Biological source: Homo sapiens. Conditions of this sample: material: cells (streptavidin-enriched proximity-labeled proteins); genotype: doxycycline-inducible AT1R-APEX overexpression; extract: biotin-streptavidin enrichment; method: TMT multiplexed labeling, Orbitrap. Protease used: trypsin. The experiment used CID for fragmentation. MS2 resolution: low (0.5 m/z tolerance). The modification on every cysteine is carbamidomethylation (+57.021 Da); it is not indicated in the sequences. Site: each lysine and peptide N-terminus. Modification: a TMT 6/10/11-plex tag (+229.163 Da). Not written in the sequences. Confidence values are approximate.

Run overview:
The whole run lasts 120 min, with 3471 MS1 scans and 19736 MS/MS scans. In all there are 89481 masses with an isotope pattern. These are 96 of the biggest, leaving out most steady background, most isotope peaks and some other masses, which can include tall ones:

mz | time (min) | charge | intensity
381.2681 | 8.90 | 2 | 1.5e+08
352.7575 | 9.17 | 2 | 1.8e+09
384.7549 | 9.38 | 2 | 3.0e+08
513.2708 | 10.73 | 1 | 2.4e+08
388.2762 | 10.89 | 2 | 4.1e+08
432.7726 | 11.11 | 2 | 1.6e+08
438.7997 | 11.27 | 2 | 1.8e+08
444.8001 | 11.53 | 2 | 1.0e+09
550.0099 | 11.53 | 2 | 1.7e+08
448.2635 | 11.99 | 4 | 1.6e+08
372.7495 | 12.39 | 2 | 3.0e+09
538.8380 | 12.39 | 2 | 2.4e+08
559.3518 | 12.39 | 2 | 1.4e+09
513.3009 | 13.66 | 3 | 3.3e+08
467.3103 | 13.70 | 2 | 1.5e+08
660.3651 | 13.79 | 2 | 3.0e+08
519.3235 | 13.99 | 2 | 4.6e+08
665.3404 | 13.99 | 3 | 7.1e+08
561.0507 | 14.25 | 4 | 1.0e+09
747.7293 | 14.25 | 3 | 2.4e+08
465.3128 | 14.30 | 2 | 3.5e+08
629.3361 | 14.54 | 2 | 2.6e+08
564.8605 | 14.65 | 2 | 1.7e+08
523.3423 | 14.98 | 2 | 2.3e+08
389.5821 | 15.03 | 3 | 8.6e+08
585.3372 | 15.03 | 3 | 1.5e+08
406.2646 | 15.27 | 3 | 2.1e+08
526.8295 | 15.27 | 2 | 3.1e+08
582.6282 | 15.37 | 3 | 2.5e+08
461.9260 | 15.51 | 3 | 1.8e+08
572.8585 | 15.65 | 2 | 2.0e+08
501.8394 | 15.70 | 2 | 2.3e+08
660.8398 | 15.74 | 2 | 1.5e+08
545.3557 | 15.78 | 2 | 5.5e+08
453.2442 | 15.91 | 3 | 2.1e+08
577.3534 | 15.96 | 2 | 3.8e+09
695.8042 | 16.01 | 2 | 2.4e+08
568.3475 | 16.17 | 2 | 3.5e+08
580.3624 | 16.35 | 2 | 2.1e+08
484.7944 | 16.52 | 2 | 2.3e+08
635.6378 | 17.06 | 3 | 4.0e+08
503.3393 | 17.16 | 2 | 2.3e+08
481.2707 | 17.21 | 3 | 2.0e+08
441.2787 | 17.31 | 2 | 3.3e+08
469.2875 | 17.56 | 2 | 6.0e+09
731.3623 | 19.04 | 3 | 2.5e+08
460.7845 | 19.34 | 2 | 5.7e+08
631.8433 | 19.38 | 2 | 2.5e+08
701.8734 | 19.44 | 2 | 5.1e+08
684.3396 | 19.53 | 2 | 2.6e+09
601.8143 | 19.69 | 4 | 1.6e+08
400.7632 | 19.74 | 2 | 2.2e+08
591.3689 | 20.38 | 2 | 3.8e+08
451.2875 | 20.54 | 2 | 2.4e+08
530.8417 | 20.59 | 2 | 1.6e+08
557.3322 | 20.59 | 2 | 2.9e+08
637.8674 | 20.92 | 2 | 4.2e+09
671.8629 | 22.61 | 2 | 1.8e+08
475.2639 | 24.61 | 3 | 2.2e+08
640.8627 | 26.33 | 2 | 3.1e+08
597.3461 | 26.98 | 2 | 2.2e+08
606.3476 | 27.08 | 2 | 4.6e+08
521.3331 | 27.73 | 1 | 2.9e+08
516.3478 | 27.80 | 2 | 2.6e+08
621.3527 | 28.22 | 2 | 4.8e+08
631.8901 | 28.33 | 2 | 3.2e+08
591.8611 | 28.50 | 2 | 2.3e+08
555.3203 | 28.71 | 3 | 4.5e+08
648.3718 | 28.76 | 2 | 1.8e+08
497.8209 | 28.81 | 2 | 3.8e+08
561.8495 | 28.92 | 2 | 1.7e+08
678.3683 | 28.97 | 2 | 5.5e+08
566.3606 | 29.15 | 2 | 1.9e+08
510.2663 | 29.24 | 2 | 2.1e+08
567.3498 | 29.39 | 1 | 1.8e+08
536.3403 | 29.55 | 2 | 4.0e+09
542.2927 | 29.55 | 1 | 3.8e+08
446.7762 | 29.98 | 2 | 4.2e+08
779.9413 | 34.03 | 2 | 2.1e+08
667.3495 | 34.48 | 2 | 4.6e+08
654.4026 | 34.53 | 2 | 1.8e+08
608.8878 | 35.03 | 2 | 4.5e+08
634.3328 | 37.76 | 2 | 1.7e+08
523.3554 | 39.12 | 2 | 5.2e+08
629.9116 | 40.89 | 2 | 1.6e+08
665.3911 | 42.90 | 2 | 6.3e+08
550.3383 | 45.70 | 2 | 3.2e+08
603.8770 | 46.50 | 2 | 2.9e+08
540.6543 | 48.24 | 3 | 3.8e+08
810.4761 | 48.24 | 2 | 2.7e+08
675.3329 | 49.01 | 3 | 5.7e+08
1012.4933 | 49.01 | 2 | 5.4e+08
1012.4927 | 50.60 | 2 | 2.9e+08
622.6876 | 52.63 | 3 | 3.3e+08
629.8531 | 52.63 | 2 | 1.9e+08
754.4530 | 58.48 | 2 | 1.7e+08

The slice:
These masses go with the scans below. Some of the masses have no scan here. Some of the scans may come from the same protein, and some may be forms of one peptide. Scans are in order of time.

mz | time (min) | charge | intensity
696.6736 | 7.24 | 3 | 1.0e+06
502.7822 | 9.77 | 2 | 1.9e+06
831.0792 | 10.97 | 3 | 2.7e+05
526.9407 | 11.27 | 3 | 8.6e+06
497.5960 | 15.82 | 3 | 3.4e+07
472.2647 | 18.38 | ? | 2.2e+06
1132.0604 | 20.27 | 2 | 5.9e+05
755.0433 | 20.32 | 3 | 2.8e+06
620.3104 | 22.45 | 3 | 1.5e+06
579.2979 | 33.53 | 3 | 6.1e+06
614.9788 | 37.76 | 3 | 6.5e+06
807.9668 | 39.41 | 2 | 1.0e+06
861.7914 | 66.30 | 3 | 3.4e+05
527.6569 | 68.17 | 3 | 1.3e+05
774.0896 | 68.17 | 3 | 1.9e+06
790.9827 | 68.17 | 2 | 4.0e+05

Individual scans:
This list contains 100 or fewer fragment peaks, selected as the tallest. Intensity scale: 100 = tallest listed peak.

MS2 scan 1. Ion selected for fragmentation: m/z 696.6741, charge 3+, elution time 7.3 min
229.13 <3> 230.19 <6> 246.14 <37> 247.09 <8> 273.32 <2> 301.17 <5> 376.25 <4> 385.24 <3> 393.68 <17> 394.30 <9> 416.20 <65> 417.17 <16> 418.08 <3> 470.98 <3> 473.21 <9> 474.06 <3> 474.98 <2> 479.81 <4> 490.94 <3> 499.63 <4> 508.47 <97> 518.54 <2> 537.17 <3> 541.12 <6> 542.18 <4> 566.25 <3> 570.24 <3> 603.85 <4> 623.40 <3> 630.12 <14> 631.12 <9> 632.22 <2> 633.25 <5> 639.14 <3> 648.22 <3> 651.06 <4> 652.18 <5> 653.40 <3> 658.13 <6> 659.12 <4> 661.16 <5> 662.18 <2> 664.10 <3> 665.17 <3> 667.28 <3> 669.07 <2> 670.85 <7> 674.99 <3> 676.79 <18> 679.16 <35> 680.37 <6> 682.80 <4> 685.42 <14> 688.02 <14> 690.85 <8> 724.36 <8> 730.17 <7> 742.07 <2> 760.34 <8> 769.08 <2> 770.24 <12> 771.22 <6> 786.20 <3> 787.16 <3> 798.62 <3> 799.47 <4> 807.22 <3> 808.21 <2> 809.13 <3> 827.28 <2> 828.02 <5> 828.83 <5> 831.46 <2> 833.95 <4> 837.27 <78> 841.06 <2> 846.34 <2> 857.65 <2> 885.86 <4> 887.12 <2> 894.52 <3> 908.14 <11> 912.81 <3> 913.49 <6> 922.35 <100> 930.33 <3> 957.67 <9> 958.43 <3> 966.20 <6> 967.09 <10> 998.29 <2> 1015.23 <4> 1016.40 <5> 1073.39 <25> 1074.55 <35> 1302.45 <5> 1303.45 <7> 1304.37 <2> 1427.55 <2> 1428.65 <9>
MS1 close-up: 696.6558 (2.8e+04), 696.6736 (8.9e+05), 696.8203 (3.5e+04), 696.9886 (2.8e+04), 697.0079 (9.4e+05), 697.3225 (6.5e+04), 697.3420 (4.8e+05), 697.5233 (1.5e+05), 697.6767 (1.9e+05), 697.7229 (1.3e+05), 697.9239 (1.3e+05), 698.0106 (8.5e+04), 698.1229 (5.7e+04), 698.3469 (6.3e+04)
First choice: ADGPPGPHDGGDRPSAEAR
P(correct): 0.99
Protein: TBC1 domain family member 10B (TBC1D10B, Q4KMP7)
What each peak is: 246.14 (y2), 630.12 (y6), 393.68 (y7^2), 508.47 (y10^2), 682.80 (y13^2), 760.34 (y15^2), 837.27 (y17^2), 894.52 (y18^2), 301.17 (b1), 416.20 (b2), 473.21 (b3), 570.24 (b4), 667.28 (b5), 724.36 (b6), 1073.39 (b9), 922.35 (b17^2), 957.67 (b18^2), 229.13 (y2-NH3), 690.85 (prec-H2O^3), 417.17 (b2 13C), 474.06 (b3 13C)

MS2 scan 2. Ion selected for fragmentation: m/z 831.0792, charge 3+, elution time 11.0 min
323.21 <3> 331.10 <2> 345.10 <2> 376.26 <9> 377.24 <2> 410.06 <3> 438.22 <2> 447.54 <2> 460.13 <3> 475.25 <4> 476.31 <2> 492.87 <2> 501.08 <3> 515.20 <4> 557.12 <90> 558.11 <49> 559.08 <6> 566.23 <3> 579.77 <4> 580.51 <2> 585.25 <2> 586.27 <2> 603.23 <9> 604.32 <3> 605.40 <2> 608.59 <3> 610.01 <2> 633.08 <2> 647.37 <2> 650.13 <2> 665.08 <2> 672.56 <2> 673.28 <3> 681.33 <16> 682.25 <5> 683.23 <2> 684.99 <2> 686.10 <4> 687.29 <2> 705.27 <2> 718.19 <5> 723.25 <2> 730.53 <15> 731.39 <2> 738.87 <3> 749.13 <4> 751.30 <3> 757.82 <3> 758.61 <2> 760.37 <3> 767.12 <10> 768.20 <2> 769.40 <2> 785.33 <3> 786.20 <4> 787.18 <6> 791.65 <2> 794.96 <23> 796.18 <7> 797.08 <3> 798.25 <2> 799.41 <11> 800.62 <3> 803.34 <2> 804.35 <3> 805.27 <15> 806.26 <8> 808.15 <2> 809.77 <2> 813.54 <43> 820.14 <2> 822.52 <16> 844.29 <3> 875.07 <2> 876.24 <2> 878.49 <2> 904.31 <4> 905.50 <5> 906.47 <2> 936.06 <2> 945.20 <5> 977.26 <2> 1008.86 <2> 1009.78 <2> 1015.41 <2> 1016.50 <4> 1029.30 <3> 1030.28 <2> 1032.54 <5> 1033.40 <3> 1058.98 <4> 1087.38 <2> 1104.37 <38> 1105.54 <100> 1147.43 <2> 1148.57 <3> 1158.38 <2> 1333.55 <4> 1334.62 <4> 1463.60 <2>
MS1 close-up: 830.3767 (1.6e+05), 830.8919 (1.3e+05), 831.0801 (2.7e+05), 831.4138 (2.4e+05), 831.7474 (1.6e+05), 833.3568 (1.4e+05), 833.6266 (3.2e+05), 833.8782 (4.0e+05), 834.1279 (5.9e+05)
First choice: AHQDNPHEGEDQVSDQVK
P(correct): 0.99
Protein: Max-like protein X (MLX, Q9UH92)
What each peak is: 376.26 (y1), 475.25 (y2), 603.23 (y3), 718.19 (y4), 805.27 (y5), 904.31 (y6), 1032.54 (y7), 1147.43 (y8), 1333.55 (y10), 566.23 (b3), 681.33 (b4), 1029.30 (b7), 730.53 (b11^2), 410.06 (a2), 767.12 (a5), 377.24 (y1 13C), 604.32 (y3 13C), 682.25 (b4 13C), 806.26 (y5 13C), 1030.28 (b7 13C), 1033.40 (y7 13C), 1334.62 (y10 13C)

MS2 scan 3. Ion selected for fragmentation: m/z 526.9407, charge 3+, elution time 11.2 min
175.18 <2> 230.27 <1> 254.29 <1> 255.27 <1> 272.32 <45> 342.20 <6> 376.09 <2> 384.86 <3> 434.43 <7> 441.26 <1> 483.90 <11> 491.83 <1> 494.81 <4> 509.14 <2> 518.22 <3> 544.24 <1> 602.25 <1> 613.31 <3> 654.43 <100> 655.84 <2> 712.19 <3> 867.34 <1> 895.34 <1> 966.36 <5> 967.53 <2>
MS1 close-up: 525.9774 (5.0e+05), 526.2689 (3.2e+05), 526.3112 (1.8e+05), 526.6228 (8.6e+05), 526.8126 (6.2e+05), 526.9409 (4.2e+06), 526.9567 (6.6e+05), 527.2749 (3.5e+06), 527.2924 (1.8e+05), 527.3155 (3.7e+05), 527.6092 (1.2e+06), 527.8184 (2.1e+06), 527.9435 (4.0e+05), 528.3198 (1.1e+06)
First choice: NAESHVVPEDPR
P(correct): 0.99
Protein: Kinase D-interacting substrate of 220 kDa (KIDINS220, Q9ULH0)
What each peak is: 175.18 (y1), 272.32 (y2), 712.19 (y6), 518.22 (y9^2), 384.86 (b5^2), 434.43 (b6^2), 966.36 (b7), 483.90 (b7^2), 654.43 (b10^2), 967.53 (b7 13C)

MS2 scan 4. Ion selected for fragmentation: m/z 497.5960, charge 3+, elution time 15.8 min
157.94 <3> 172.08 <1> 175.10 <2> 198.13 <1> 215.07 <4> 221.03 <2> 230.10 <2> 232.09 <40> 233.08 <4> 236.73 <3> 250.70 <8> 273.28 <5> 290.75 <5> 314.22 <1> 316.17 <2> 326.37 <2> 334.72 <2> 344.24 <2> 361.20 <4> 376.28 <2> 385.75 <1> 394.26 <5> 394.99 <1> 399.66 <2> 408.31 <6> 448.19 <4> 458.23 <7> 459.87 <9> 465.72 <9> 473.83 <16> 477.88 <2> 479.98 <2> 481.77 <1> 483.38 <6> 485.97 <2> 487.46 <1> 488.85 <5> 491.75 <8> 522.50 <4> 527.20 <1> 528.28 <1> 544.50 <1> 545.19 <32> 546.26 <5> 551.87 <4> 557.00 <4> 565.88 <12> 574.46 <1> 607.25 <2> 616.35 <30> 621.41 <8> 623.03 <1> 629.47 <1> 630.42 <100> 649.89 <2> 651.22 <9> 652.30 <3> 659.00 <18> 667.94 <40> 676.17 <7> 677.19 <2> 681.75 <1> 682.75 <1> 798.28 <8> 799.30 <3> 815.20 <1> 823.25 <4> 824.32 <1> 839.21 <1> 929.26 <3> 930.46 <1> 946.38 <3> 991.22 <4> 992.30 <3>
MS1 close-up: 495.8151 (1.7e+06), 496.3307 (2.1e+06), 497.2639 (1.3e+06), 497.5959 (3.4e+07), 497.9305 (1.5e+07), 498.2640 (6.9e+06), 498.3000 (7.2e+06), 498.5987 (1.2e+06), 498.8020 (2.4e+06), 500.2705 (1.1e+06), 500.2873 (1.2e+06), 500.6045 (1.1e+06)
First choice: NRPAFMPSEGR
P(correct): 0.99
Protein: Alpha-actinin-1 (ACTN1, P12814)
What each peak is: 175.10 (y1), 232.09 (y2), 361.20 (y3), 448.19 (y4), 545.19 (y5), 273.28 (y5^2), 676.17 (y6), 823.25 (y7), 344.24 (b1), 250.70 (b2^2), 408.31 (b5^2), 946.38 (b6), 473.83 (b6^2), 522.50 (b7^2), 565.88 (b8^2), 630.42 (b9^2), 659.00 (b10^2), 215.07 (y2-NH3), 651.22 (b4-NH3), 491.75 (prec-H2O^3), 546.26 (y5 13C), 652.30 (b4-NH3 13C), 677.19 (y6 13C), 824.32 (y7 13C)

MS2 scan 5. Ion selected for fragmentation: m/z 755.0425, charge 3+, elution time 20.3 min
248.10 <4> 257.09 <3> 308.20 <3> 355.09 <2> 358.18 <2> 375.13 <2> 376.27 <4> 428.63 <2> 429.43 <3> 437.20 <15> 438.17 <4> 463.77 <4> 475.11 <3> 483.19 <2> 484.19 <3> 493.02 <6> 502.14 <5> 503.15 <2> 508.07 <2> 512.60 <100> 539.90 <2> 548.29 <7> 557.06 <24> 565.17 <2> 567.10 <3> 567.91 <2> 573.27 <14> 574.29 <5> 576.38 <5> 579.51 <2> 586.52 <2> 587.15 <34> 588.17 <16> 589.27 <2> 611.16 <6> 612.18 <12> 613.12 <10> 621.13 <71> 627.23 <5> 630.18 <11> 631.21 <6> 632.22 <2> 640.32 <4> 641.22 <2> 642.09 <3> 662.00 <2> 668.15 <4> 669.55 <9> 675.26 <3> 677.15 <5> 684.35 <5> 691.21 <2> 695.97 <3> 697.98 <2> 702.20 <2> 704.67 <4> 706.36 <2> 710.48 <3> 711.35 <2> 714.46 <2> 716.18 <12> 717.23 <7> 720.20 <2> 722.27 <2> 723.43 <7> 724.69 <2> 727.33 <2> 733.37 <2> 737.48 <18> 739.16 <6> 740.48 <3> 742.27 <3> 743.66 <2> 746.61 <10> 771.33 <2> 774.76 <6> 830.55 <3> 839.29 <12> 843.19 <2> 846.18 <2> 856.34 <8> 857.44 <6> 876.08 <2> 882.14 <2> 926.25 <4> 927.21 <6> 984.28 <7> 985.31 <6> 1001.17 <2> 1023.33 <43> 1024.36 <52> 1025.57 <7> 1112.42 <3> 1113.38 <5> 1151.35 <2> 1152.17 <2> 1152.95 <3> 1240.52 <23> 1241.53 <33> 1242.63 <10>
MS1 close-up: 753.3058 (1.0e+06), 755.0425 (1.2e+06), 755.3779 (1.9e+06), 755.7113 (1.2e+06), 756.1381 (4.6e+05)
First choice: GAGSAGPEQQQPPLEPDAER
P(correct): 0.99
Protein: Voltage-dependent calcium channel beta subunit-associated regulatory protein (CBARP, Q8N350)
What each peak is: 375.13 (y3), 587.15 (y5), 716.18 (y6), 926.25 (y8), 1023.33 (y9), 512.60 (y9^2), 640.32 (y11^2), 502.14 (b4), 573.27 (b5), 630.18 (b6), 856.34 (b8), 984.28 (b9), 1112.42 (b10), 557.06 (b10^2), 1240.52 (b11), 621.13 (b11^2), 669.55 (b12^2), 484.19 (b4-H2O), 839.29 (b15^2 or b8-NH3), 503.15 (b4 13C), 574.29 (b5 13C), 588.17 (y5 13C), 717.23 (y6 13C)

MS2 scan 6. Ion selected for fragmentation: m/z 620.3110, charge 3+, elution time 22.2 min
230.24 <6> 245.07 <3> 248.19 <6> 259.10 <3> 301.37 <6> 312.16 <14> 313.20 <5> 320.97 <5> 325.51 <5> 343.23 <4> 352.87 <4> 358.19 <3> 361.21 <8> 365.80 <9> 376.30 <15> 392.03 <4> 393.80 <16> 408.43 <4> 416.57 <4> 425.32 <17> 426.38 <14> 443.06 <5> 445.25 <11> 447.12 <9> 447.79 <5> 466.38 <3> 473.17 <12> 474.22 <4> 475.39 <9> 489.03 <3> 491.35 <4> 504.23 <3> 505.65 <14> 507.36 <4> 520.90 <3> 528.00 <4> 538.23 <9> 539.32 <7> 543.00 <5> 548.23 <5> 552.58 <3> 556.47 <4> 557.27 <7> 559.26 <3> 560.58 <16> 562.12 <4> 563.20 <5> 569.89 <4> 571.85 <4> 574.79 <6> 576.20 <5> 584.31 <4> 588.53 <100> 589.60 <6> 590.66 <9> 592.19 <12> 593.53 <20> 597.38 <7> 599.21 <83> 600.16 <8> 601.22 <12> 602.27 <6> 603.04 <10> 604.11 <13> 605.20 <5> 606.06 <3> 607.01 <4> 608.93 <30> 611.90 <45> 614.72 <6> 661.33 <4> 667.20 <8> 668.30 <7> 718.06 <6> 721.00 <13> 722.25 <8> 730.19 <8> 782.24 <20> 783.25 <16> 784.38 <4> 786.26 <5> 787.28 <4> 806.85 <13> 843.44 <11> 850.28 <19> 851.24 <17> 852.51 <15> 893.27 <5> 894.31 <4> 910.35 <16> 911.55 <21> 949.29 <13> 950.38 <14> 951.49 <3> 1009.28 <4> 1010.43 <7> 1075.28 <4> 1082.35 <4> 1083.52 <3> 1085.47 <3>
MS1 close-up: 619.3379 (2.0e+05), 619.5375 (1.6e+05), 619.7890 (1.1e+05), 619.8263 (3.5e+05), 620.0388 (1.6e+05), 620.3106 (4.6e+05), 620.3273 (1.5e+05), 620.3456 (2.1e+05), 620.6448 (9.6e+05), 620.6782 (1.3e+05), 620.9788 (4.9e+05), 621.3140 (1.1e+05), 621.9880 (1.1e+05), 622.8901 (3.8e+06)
First choice: SQM[+15.9949]EEVQDELIHR
P(correct): 0.99
Protein: Epidermal growth factor receptor kinase substrate 8 (EPS8, Q12929)
What each peak is: 312.16 (y2), 425.32 (y3), 538.23 (y4), 667.20 (y5), 782.24 (y6), 910.35 (y7), 1009.28 (y8), 505.65 (y8^2), 445.25 (b2), 592.19 (b3), 850.28 (b5), 949.29 (b6), 475.39 (b6^2)

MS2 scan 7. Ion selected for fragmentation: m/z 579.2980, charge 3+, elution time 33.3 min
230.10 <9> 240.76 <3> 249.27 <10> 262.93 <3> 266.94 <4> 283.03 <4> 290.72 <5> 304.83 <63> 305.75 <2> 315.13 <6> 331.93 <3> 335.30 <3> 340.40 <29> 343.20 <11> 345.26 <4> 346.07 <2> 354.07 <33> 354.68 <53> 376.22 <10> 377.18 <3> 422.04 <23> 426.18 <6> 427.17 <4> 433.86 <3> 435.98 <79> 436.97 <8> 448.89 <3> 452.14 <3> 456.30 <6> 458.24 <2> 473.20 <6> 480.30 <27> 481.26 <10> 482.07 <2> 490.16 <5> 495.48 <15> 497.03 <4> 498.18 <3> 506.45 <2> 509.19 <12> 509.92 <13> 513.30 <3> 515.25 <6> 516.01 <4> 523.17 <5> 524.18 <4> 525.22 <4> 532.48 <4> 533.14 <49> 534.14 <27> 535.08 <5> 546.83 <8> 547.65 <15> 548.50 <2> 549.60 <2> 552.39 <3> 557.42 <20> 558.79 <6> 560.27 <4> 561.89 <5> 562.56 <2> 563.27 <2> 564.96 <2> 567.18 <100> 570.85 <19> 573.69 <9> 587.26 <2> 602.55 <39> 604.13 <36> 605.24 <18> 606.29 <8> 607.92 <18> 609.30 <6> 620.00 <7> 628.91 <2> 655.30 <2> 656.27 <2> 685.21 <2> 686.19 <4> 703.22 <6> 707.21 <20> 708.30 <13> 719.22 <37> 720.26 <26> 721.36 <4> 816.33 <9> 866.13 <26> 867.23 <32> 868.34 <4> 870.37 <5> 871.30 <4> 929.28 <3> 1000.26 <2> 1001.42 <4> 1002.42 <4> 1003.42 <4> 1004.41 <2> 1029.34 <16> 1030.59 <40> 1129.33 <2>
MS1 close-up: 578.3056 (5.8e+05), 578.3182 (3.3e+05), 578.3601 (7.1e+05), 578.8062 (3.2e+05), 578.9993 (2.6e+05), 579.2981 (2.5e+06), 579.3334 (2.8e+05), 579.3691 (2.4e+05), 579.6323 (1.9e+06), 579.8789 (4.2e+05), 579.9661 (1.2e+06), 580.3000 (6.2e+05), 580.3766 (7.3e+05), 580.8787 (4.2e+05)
First choice: LHQVYFDAPTCR
P(correct): 0.99
Protein: Synaptophysin (SYP, P08247)
What each peak is: 435.98 (y3), 533.14 (y4), 604.13 (y5), 719.22 (y6), 866.13 (y7), 1029.34 (y8), 343.20 (b1), 480.30 (b2), 304.83 (b3^2), 707.21 (b4), 354.68 (b4^2), 870.37 (b5), 509.19 (b6^2), 567.18 (b7^2), 602.55 (b8^2), 315.13 (a1), 452.14 (a2), 436.97 (y3 13C), 481.26 (b2 13C), 605.24 (y5 13C), 871.30 (b5 13C)

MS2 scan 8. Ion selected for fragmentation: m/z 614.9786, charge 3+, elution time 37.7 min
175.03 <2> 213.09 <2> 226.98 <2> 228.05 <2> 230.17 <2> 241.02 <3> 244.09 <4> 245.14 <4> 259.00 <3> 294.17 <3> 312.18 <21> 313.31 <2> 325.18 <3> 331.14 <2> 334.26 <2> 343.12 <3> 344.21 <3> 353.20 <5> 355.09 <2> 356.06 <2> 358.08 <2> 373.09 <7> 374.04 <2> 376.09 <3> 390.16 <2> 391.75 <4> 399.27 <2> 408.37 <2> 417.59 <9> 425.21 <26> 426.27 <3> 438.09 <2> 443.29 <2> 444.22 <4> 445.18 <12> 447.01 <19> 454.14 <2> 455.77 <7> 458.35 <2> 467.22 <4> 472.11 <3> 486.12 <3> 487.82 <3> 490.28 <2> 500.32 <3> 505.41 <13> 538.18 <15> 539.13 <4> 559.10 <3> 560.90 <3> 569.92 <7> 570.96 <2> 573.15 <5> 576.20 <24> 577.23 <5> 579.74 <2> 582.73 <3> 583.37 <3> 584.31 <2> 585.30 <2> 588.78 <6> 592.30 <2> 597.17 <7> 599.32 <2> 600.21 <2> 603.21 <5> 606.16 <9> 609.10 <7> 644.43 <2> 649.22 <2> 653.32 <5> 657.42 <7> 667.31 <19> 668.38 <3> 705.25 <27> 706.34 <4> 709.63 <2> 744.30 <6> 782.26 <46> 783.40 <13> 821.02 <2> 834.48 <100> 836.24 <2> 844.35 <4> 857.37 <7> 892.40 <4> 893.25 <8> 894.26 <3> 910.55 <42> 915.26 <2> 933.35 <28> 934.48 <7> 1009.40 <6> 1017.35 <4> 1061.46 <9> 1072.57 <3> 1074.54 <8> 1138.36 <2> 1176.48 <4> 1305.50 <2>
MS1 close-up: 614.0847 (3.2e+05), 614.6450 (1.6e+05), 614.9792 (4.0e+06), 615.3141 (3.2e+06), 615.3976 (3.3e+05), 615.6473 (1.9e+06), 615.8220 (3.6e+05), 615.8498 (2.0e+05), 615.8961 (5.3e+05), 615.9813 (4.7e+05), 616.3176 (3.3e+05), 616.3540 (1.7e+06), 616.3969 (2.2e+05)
Against scan 6, the neutral mass is about 16.00 Da lighter. Recurring here: scan 6's y2, y3, y4, y5, y6, y7, y8 and y8^2. Moved by the same mass: that scan's b3 to 576.20, b6 to 933.35.
First choice: SQMEEVQDELIHR
P(correct): 0.99
Protein: Epidermal growth factor receptor kinase substrate 8 (EPS8, Q12929)
What each peak is: 175.03 (y1), 312.18 (y2), 425.21 (y3), 538.18 (y4), 667.31 (y5), 782.26 (y6), 391.75 (y6^2), 910.55 (y7), 455.77 (y7^2), 1009.40 (y8), 505.41 (y8^2), 569.92 (y9^2), 445.18 (b2), 576.20 (b3), 705.25 (b4), 933.35 (b6), 1061.46 (b7), 1176.48 (b8), 588.78 (b8^2), 1305.50 (b9), 653.32 (b9^2), 892.40 (y7-H2O), 447.01 (y7-H2O^2 or y7-NH3^2), 834.48 (b5 or b12^2), 426.27 (y3 13C), 539.13 (y4 13C), 577.23 (b3 13C), 668.38 (y5 13C), 706.34 (b4 13C), 783.40 (y6 13C), 934.48 (b6 13C)

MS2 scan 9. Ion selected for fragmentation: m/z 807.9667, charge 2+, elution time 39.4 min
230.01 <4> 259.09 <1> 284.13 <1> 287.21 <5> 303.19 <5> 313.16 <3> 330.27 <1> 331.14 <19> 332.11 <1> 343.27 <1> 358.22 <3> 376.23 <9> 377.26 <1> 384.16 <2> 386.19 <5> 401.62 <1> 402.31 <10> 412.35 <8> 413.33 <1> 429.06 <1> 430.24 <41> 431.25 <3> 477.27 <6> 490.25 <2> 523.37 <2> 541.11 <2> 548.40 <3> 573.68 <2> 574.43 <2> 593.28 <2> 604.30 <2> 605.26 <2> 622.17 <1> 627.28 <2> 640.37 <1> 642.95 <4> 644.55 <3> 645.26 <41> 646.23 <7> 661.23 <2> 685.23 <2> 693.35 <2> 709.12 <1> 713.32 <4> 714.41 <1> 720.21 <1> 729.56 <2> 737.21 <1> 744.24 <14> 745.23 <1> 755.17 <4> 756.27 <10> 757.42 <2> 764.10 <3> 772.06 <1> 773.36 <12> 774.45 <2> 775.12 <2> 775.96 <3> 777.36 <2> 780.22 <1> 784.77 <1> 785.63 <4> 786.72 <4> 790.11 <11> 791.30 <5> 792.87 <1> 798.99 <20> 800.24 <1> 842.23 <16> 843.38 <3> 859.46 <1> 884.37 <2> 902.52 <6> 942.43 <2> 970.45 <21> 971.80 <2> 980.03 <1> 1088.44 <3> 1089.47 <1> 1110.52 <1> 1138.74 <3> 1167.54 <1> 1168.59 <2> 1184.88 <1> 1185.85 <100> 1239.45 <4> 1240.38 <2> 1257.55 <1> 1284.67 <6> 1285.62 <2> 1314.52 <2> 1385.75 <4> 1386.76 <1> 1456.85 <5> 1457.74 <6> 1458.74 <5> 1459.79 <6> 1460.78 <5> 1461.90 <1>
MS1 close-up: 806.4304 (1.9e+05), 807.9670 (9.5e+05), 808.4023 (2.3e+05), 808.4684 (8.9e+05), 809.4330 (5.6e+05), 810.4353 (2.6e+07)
First choice: TVPWEQPATK
P(correct): 0.99
Protein: Protein tweety homolog 3 (TTYH3, Q9C0H2)
What each peak is: 376.23 (y1), 477.27 (y2), 548.40 (y3), 645.26 (y4), 773.36 (y5), 902.52 (y6), 1088.44 (y7), 593.28 (y8^2), 1284.67 (y9), 642.95 (y9^2), 331.14 (b1), 430.24 (b2), 713.32 (b4), 842.23 (b5), 970.45 (b6), 358.22 (y1-H2O), 756.27 (y5-NH3), 412.35 (b2-H2O), 303.19 (a1), 402.31 (a2), 798.99 (prec-H2O^2), 377.26 (y1 13C), 413.33 (b2-H2O 13C), 431.25 (b2 13C), 646.23 (y4 13C), 714.41 (b4 13C), 757.42 (y5-NH3 13C), 774.45 (y5 13C), 843.38 (b5 13C), 1089.47 (y7 13C), 1285.62 (y9 13C)

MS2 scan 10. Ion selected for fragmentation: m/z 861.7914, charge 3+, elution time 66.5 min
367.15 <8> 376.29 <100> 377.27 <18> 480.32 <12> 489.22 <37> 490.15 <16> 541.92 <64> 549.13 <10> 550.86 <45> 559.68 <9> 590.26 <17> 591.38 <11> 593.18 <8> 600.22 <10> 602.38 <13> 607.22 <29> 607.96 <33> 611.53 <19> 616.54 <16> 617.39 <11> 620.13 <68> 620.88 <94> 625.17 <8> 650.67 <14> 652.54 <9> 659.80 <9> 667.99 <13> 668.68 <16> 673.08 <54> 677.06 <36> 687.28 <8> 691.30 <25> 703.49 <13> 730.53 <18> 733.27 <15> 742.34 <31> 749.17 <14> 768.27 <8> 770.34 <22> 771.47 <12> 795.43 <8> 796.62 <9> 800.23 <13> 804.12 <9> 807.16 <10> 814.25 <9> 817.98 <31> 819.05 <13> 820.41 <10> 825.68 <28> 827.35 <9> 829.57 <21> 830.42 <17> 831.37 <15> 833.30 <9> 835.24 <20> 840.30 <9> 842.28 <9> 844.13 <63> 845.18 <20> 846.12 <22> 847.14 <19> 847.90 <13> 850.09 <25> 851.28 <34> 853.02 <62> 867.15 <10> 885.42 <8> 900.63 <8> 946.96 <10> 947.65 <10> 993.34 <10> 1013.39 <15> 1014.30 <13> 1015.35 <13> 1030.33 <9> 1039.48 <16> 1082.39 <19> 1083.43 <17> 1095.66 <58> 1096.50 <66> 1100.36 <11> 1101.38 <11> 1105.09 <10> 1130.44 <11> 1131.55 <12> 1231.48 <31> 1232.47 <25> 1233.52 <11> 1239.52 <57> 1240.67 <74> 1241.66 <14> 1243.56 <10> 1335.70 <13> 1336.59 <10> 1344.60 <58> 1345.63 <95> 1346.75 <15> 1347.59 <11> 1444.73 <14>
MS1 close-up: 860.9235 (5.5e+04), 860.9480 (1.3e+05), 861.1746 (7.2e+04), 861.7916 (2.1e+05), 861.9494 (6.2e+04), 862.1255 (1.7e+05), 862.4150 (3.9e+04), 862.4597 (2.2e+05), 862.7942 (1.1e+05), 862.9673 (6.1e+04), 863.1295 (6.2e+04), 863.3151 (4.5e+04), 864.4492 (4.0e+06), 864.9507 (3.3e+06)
First choice: QIEGLDQSMLPQYCTTIK
P(correct): 0.99
Protein: Kinase D-interacting substrate of 220 kDa (KIDINS220, Q9ULH0)
What each peak is: 376.29 (y1), 489.22 (y2), 590.26 (y3), 691.30 (y4), 851.28 (y5), 1239.52 (y8), 620.13 (y8^2), 677.06 (y9^2), 742.34 (y10^2), 850.09 (y12^2), 600.22 (b3), 770.34 (b5), 885.42 (b6), 1013.39 (b7), 1100.36 (b8), 550.86 (b8^2), 1231.48 (b9), 1344.60 (b10), 673.08 (b10^2), 946.96 (b14^2), 833.30 (y5-H2O), 1095.66 (b17-H2O^2), 377.27 (y1 13C), 490.15 (y2 13C), 771.47 (b5 13C), 1232.47 (b9 13C)

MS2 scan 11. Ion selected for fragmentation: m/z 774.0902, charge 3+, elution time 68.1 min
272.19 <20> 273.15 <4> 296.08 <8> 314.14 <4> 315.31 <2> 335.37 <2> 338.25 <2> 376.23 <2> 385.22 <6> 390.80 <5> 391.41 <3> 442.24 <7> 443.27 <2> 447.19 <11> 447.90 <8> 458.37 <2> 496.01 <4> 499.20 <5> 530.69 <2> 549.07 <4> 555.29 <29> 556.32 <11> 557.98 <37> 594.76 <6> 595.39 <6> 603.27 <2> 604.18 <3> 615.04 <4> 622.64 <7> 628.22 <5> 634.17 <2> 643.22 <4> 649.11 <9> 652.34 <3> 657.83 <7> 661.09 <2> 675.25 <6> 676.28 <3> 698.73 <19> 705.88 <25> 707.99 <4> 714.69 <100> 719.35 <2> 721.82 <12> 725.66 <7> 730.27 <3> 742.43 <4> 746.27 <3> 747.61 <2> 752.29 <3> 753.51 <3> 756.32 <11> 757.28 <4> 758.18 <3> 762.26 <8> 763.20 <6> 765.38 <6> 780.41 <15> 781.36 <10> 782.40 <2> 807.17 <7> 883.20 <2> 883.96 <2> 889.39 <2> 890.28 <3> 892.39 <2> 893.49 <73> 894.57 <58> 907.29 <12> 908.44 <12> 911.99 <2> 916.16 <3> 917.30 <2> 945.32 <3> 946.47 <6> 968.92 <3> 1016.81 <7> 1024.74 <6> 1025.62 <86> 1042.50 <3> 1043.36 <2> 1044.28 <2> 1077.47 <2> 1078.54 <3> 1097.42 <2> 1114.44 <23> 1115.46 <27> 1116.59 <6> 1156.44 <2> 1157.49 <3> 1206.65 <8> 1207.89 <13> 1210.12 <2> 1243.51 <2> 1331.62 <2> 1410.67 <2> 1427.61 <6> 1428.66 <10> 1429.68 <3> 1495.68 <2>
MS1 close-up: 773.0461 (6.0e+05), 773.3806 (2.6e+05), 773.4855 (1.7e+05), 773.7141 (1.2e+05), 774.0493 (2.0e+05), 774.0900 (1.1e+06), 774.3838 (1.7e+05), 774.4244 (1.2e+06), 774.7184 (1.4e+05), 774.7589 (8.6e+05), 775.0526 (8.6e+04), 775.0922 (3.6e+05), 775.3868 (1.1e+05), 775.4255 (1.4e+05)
First choice: VLLPQLPSEPTCQENLPR
P(correct): 0.99
Protein: Leucine-rich repeat-containing protein 1 (LRRC1, Q9BTT6)
What each peak is: 272.19 (y2), 385.22 (y3), 499.20 (y4), 628.22 (y5), 756.32 (y6), 1114.44 (y9), 557.98 (y9^2), 1243.51 (y10), 1427.61 (y12), 714.69 (y12^2), 442.24 (b2), 555.29 (b3), 780.41 (b5), 893.49 (b6), 447.19 (b6^2), 1206.65 (b9), 1097.42 (y9-NH3), 762.26 (y13-NH3^2 or y13-H2O^2), 443.27 (b2 13C), 556.32 (b3 13C), 757.28 (y6 13C)

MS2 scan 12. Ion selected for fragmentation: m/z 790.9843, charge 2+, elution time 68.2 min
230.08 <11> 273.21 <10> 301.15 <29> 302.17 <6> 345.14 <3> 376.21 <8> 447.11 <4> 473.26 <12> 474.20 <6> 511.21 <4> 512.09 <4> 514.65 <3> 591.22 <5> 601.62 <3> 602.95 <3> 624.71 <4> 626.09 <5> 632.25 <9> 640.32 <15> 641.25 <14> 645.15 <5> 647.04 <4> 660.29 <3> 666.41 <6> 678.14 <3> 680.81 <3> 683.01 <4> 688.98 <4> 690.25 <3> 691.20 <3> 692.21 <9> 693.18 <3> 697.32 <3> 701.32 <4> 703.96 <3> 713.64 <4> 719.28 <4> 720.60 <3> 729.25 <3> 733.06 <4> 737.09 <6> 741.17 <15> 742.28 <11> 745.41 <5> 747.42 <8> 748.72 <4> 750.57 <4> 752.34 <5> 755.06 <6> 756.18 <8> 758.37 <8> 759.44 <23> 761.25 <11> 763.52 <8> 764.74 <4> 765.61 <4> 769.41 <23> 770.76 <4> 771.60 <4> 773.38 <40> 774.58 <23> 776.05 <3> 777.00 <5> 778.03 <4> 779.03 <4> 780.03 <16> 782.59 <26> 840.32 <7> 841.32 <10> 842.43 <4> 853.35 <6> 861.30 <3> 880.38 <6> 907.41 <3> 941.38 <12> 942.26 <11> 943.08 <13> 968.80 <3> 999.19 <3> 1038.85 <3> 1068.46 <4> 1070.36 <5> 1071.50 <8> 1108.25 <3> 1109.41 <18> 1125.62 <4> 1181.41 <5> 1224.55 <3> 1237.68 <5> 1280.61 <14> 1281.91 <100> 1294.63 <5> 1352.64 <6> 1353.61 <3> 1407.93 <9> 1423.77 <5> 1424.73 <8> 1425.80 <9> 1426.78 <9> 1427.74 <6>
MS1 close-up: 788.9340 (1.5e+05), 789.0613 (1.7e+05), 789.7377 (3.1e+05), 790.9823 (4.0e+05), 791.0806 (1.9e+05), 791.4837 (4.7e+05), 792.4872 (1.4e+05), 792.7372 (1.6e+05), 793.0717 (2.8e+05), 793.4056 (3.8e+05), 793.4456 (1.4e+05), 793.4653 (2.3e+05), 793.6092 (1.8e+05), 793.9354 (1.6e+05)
First choice: APLETPTQLLLR
P(correct): 0.85
Alternatives: something else (confidence 0.15)
Protein: Pleckstrin homology domain-containing family H member 3 (PLEKHH3, Q7Z736)
What each peak is: 840.32 (y7), 941.38 (y8), 1070.36 (y9), 1280.61 (y11), 301.15 (b1), 511.21 (b3), 640.32 (b4), 741.17 (b5), 273.21 (a1)

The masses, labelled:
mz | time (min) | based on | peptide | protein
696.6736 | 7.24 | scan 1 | ADGPPGPHDGGDRPSAEAR | TBC1D10B
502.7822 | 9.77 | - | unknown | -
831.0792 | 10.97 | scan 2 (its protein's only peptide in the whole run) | AHQDNPHEGEDQVSDQVK | MLX (rests on one peptide)
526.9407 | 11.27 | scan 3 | NAESHVVPEDPR | KIDINS220
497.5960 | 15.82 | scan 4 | NRPAFMPSEGR | ACTN1
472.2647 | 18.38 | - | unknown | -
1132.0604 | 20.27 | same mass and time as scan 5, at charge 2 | GAGSAGPEQQQPPLEPDAER | CBARP
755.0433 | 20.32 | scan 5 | GAGSAGPEQQQPPLEPDAER | CBARP
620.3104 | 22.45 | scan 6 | SQM[+15.9949]EEVQDELIHR | EPS8
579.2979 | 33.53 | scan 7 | LHQVYFDAPTCR | SYP
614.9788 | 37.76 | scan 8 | SQMEEVQDELIHR | EPS8
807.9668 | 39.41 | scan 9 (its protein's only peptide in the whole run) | TVPWEQPATK | TTYH3 (rests on one peptide)
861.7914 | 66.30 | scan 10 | QIEGLDQSMLPQYCTTIK | KIDINS220
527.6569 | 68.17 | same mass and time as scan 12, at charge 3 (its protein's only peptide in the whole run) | APLETPTQLLLR | PLEKHH3 (rests on one peptide)
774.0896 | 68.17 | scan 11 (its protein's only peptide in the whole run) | VLLPQLPSEPTCQENLPR | LRRC1 (rests on one peptide)
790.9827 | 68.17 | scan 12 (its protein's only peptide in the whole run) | APLETPTQLLLR | PLEKHH3 (rests on one peptide)

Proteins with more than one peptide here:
- Scans 3 and 10: 2 peptides of Kinase D-interacting substrate of 220 kDa (KIDINS220, Q9ULH0). These scans cover residues 1221-1238 and 1278-1289 of its 1771 residues.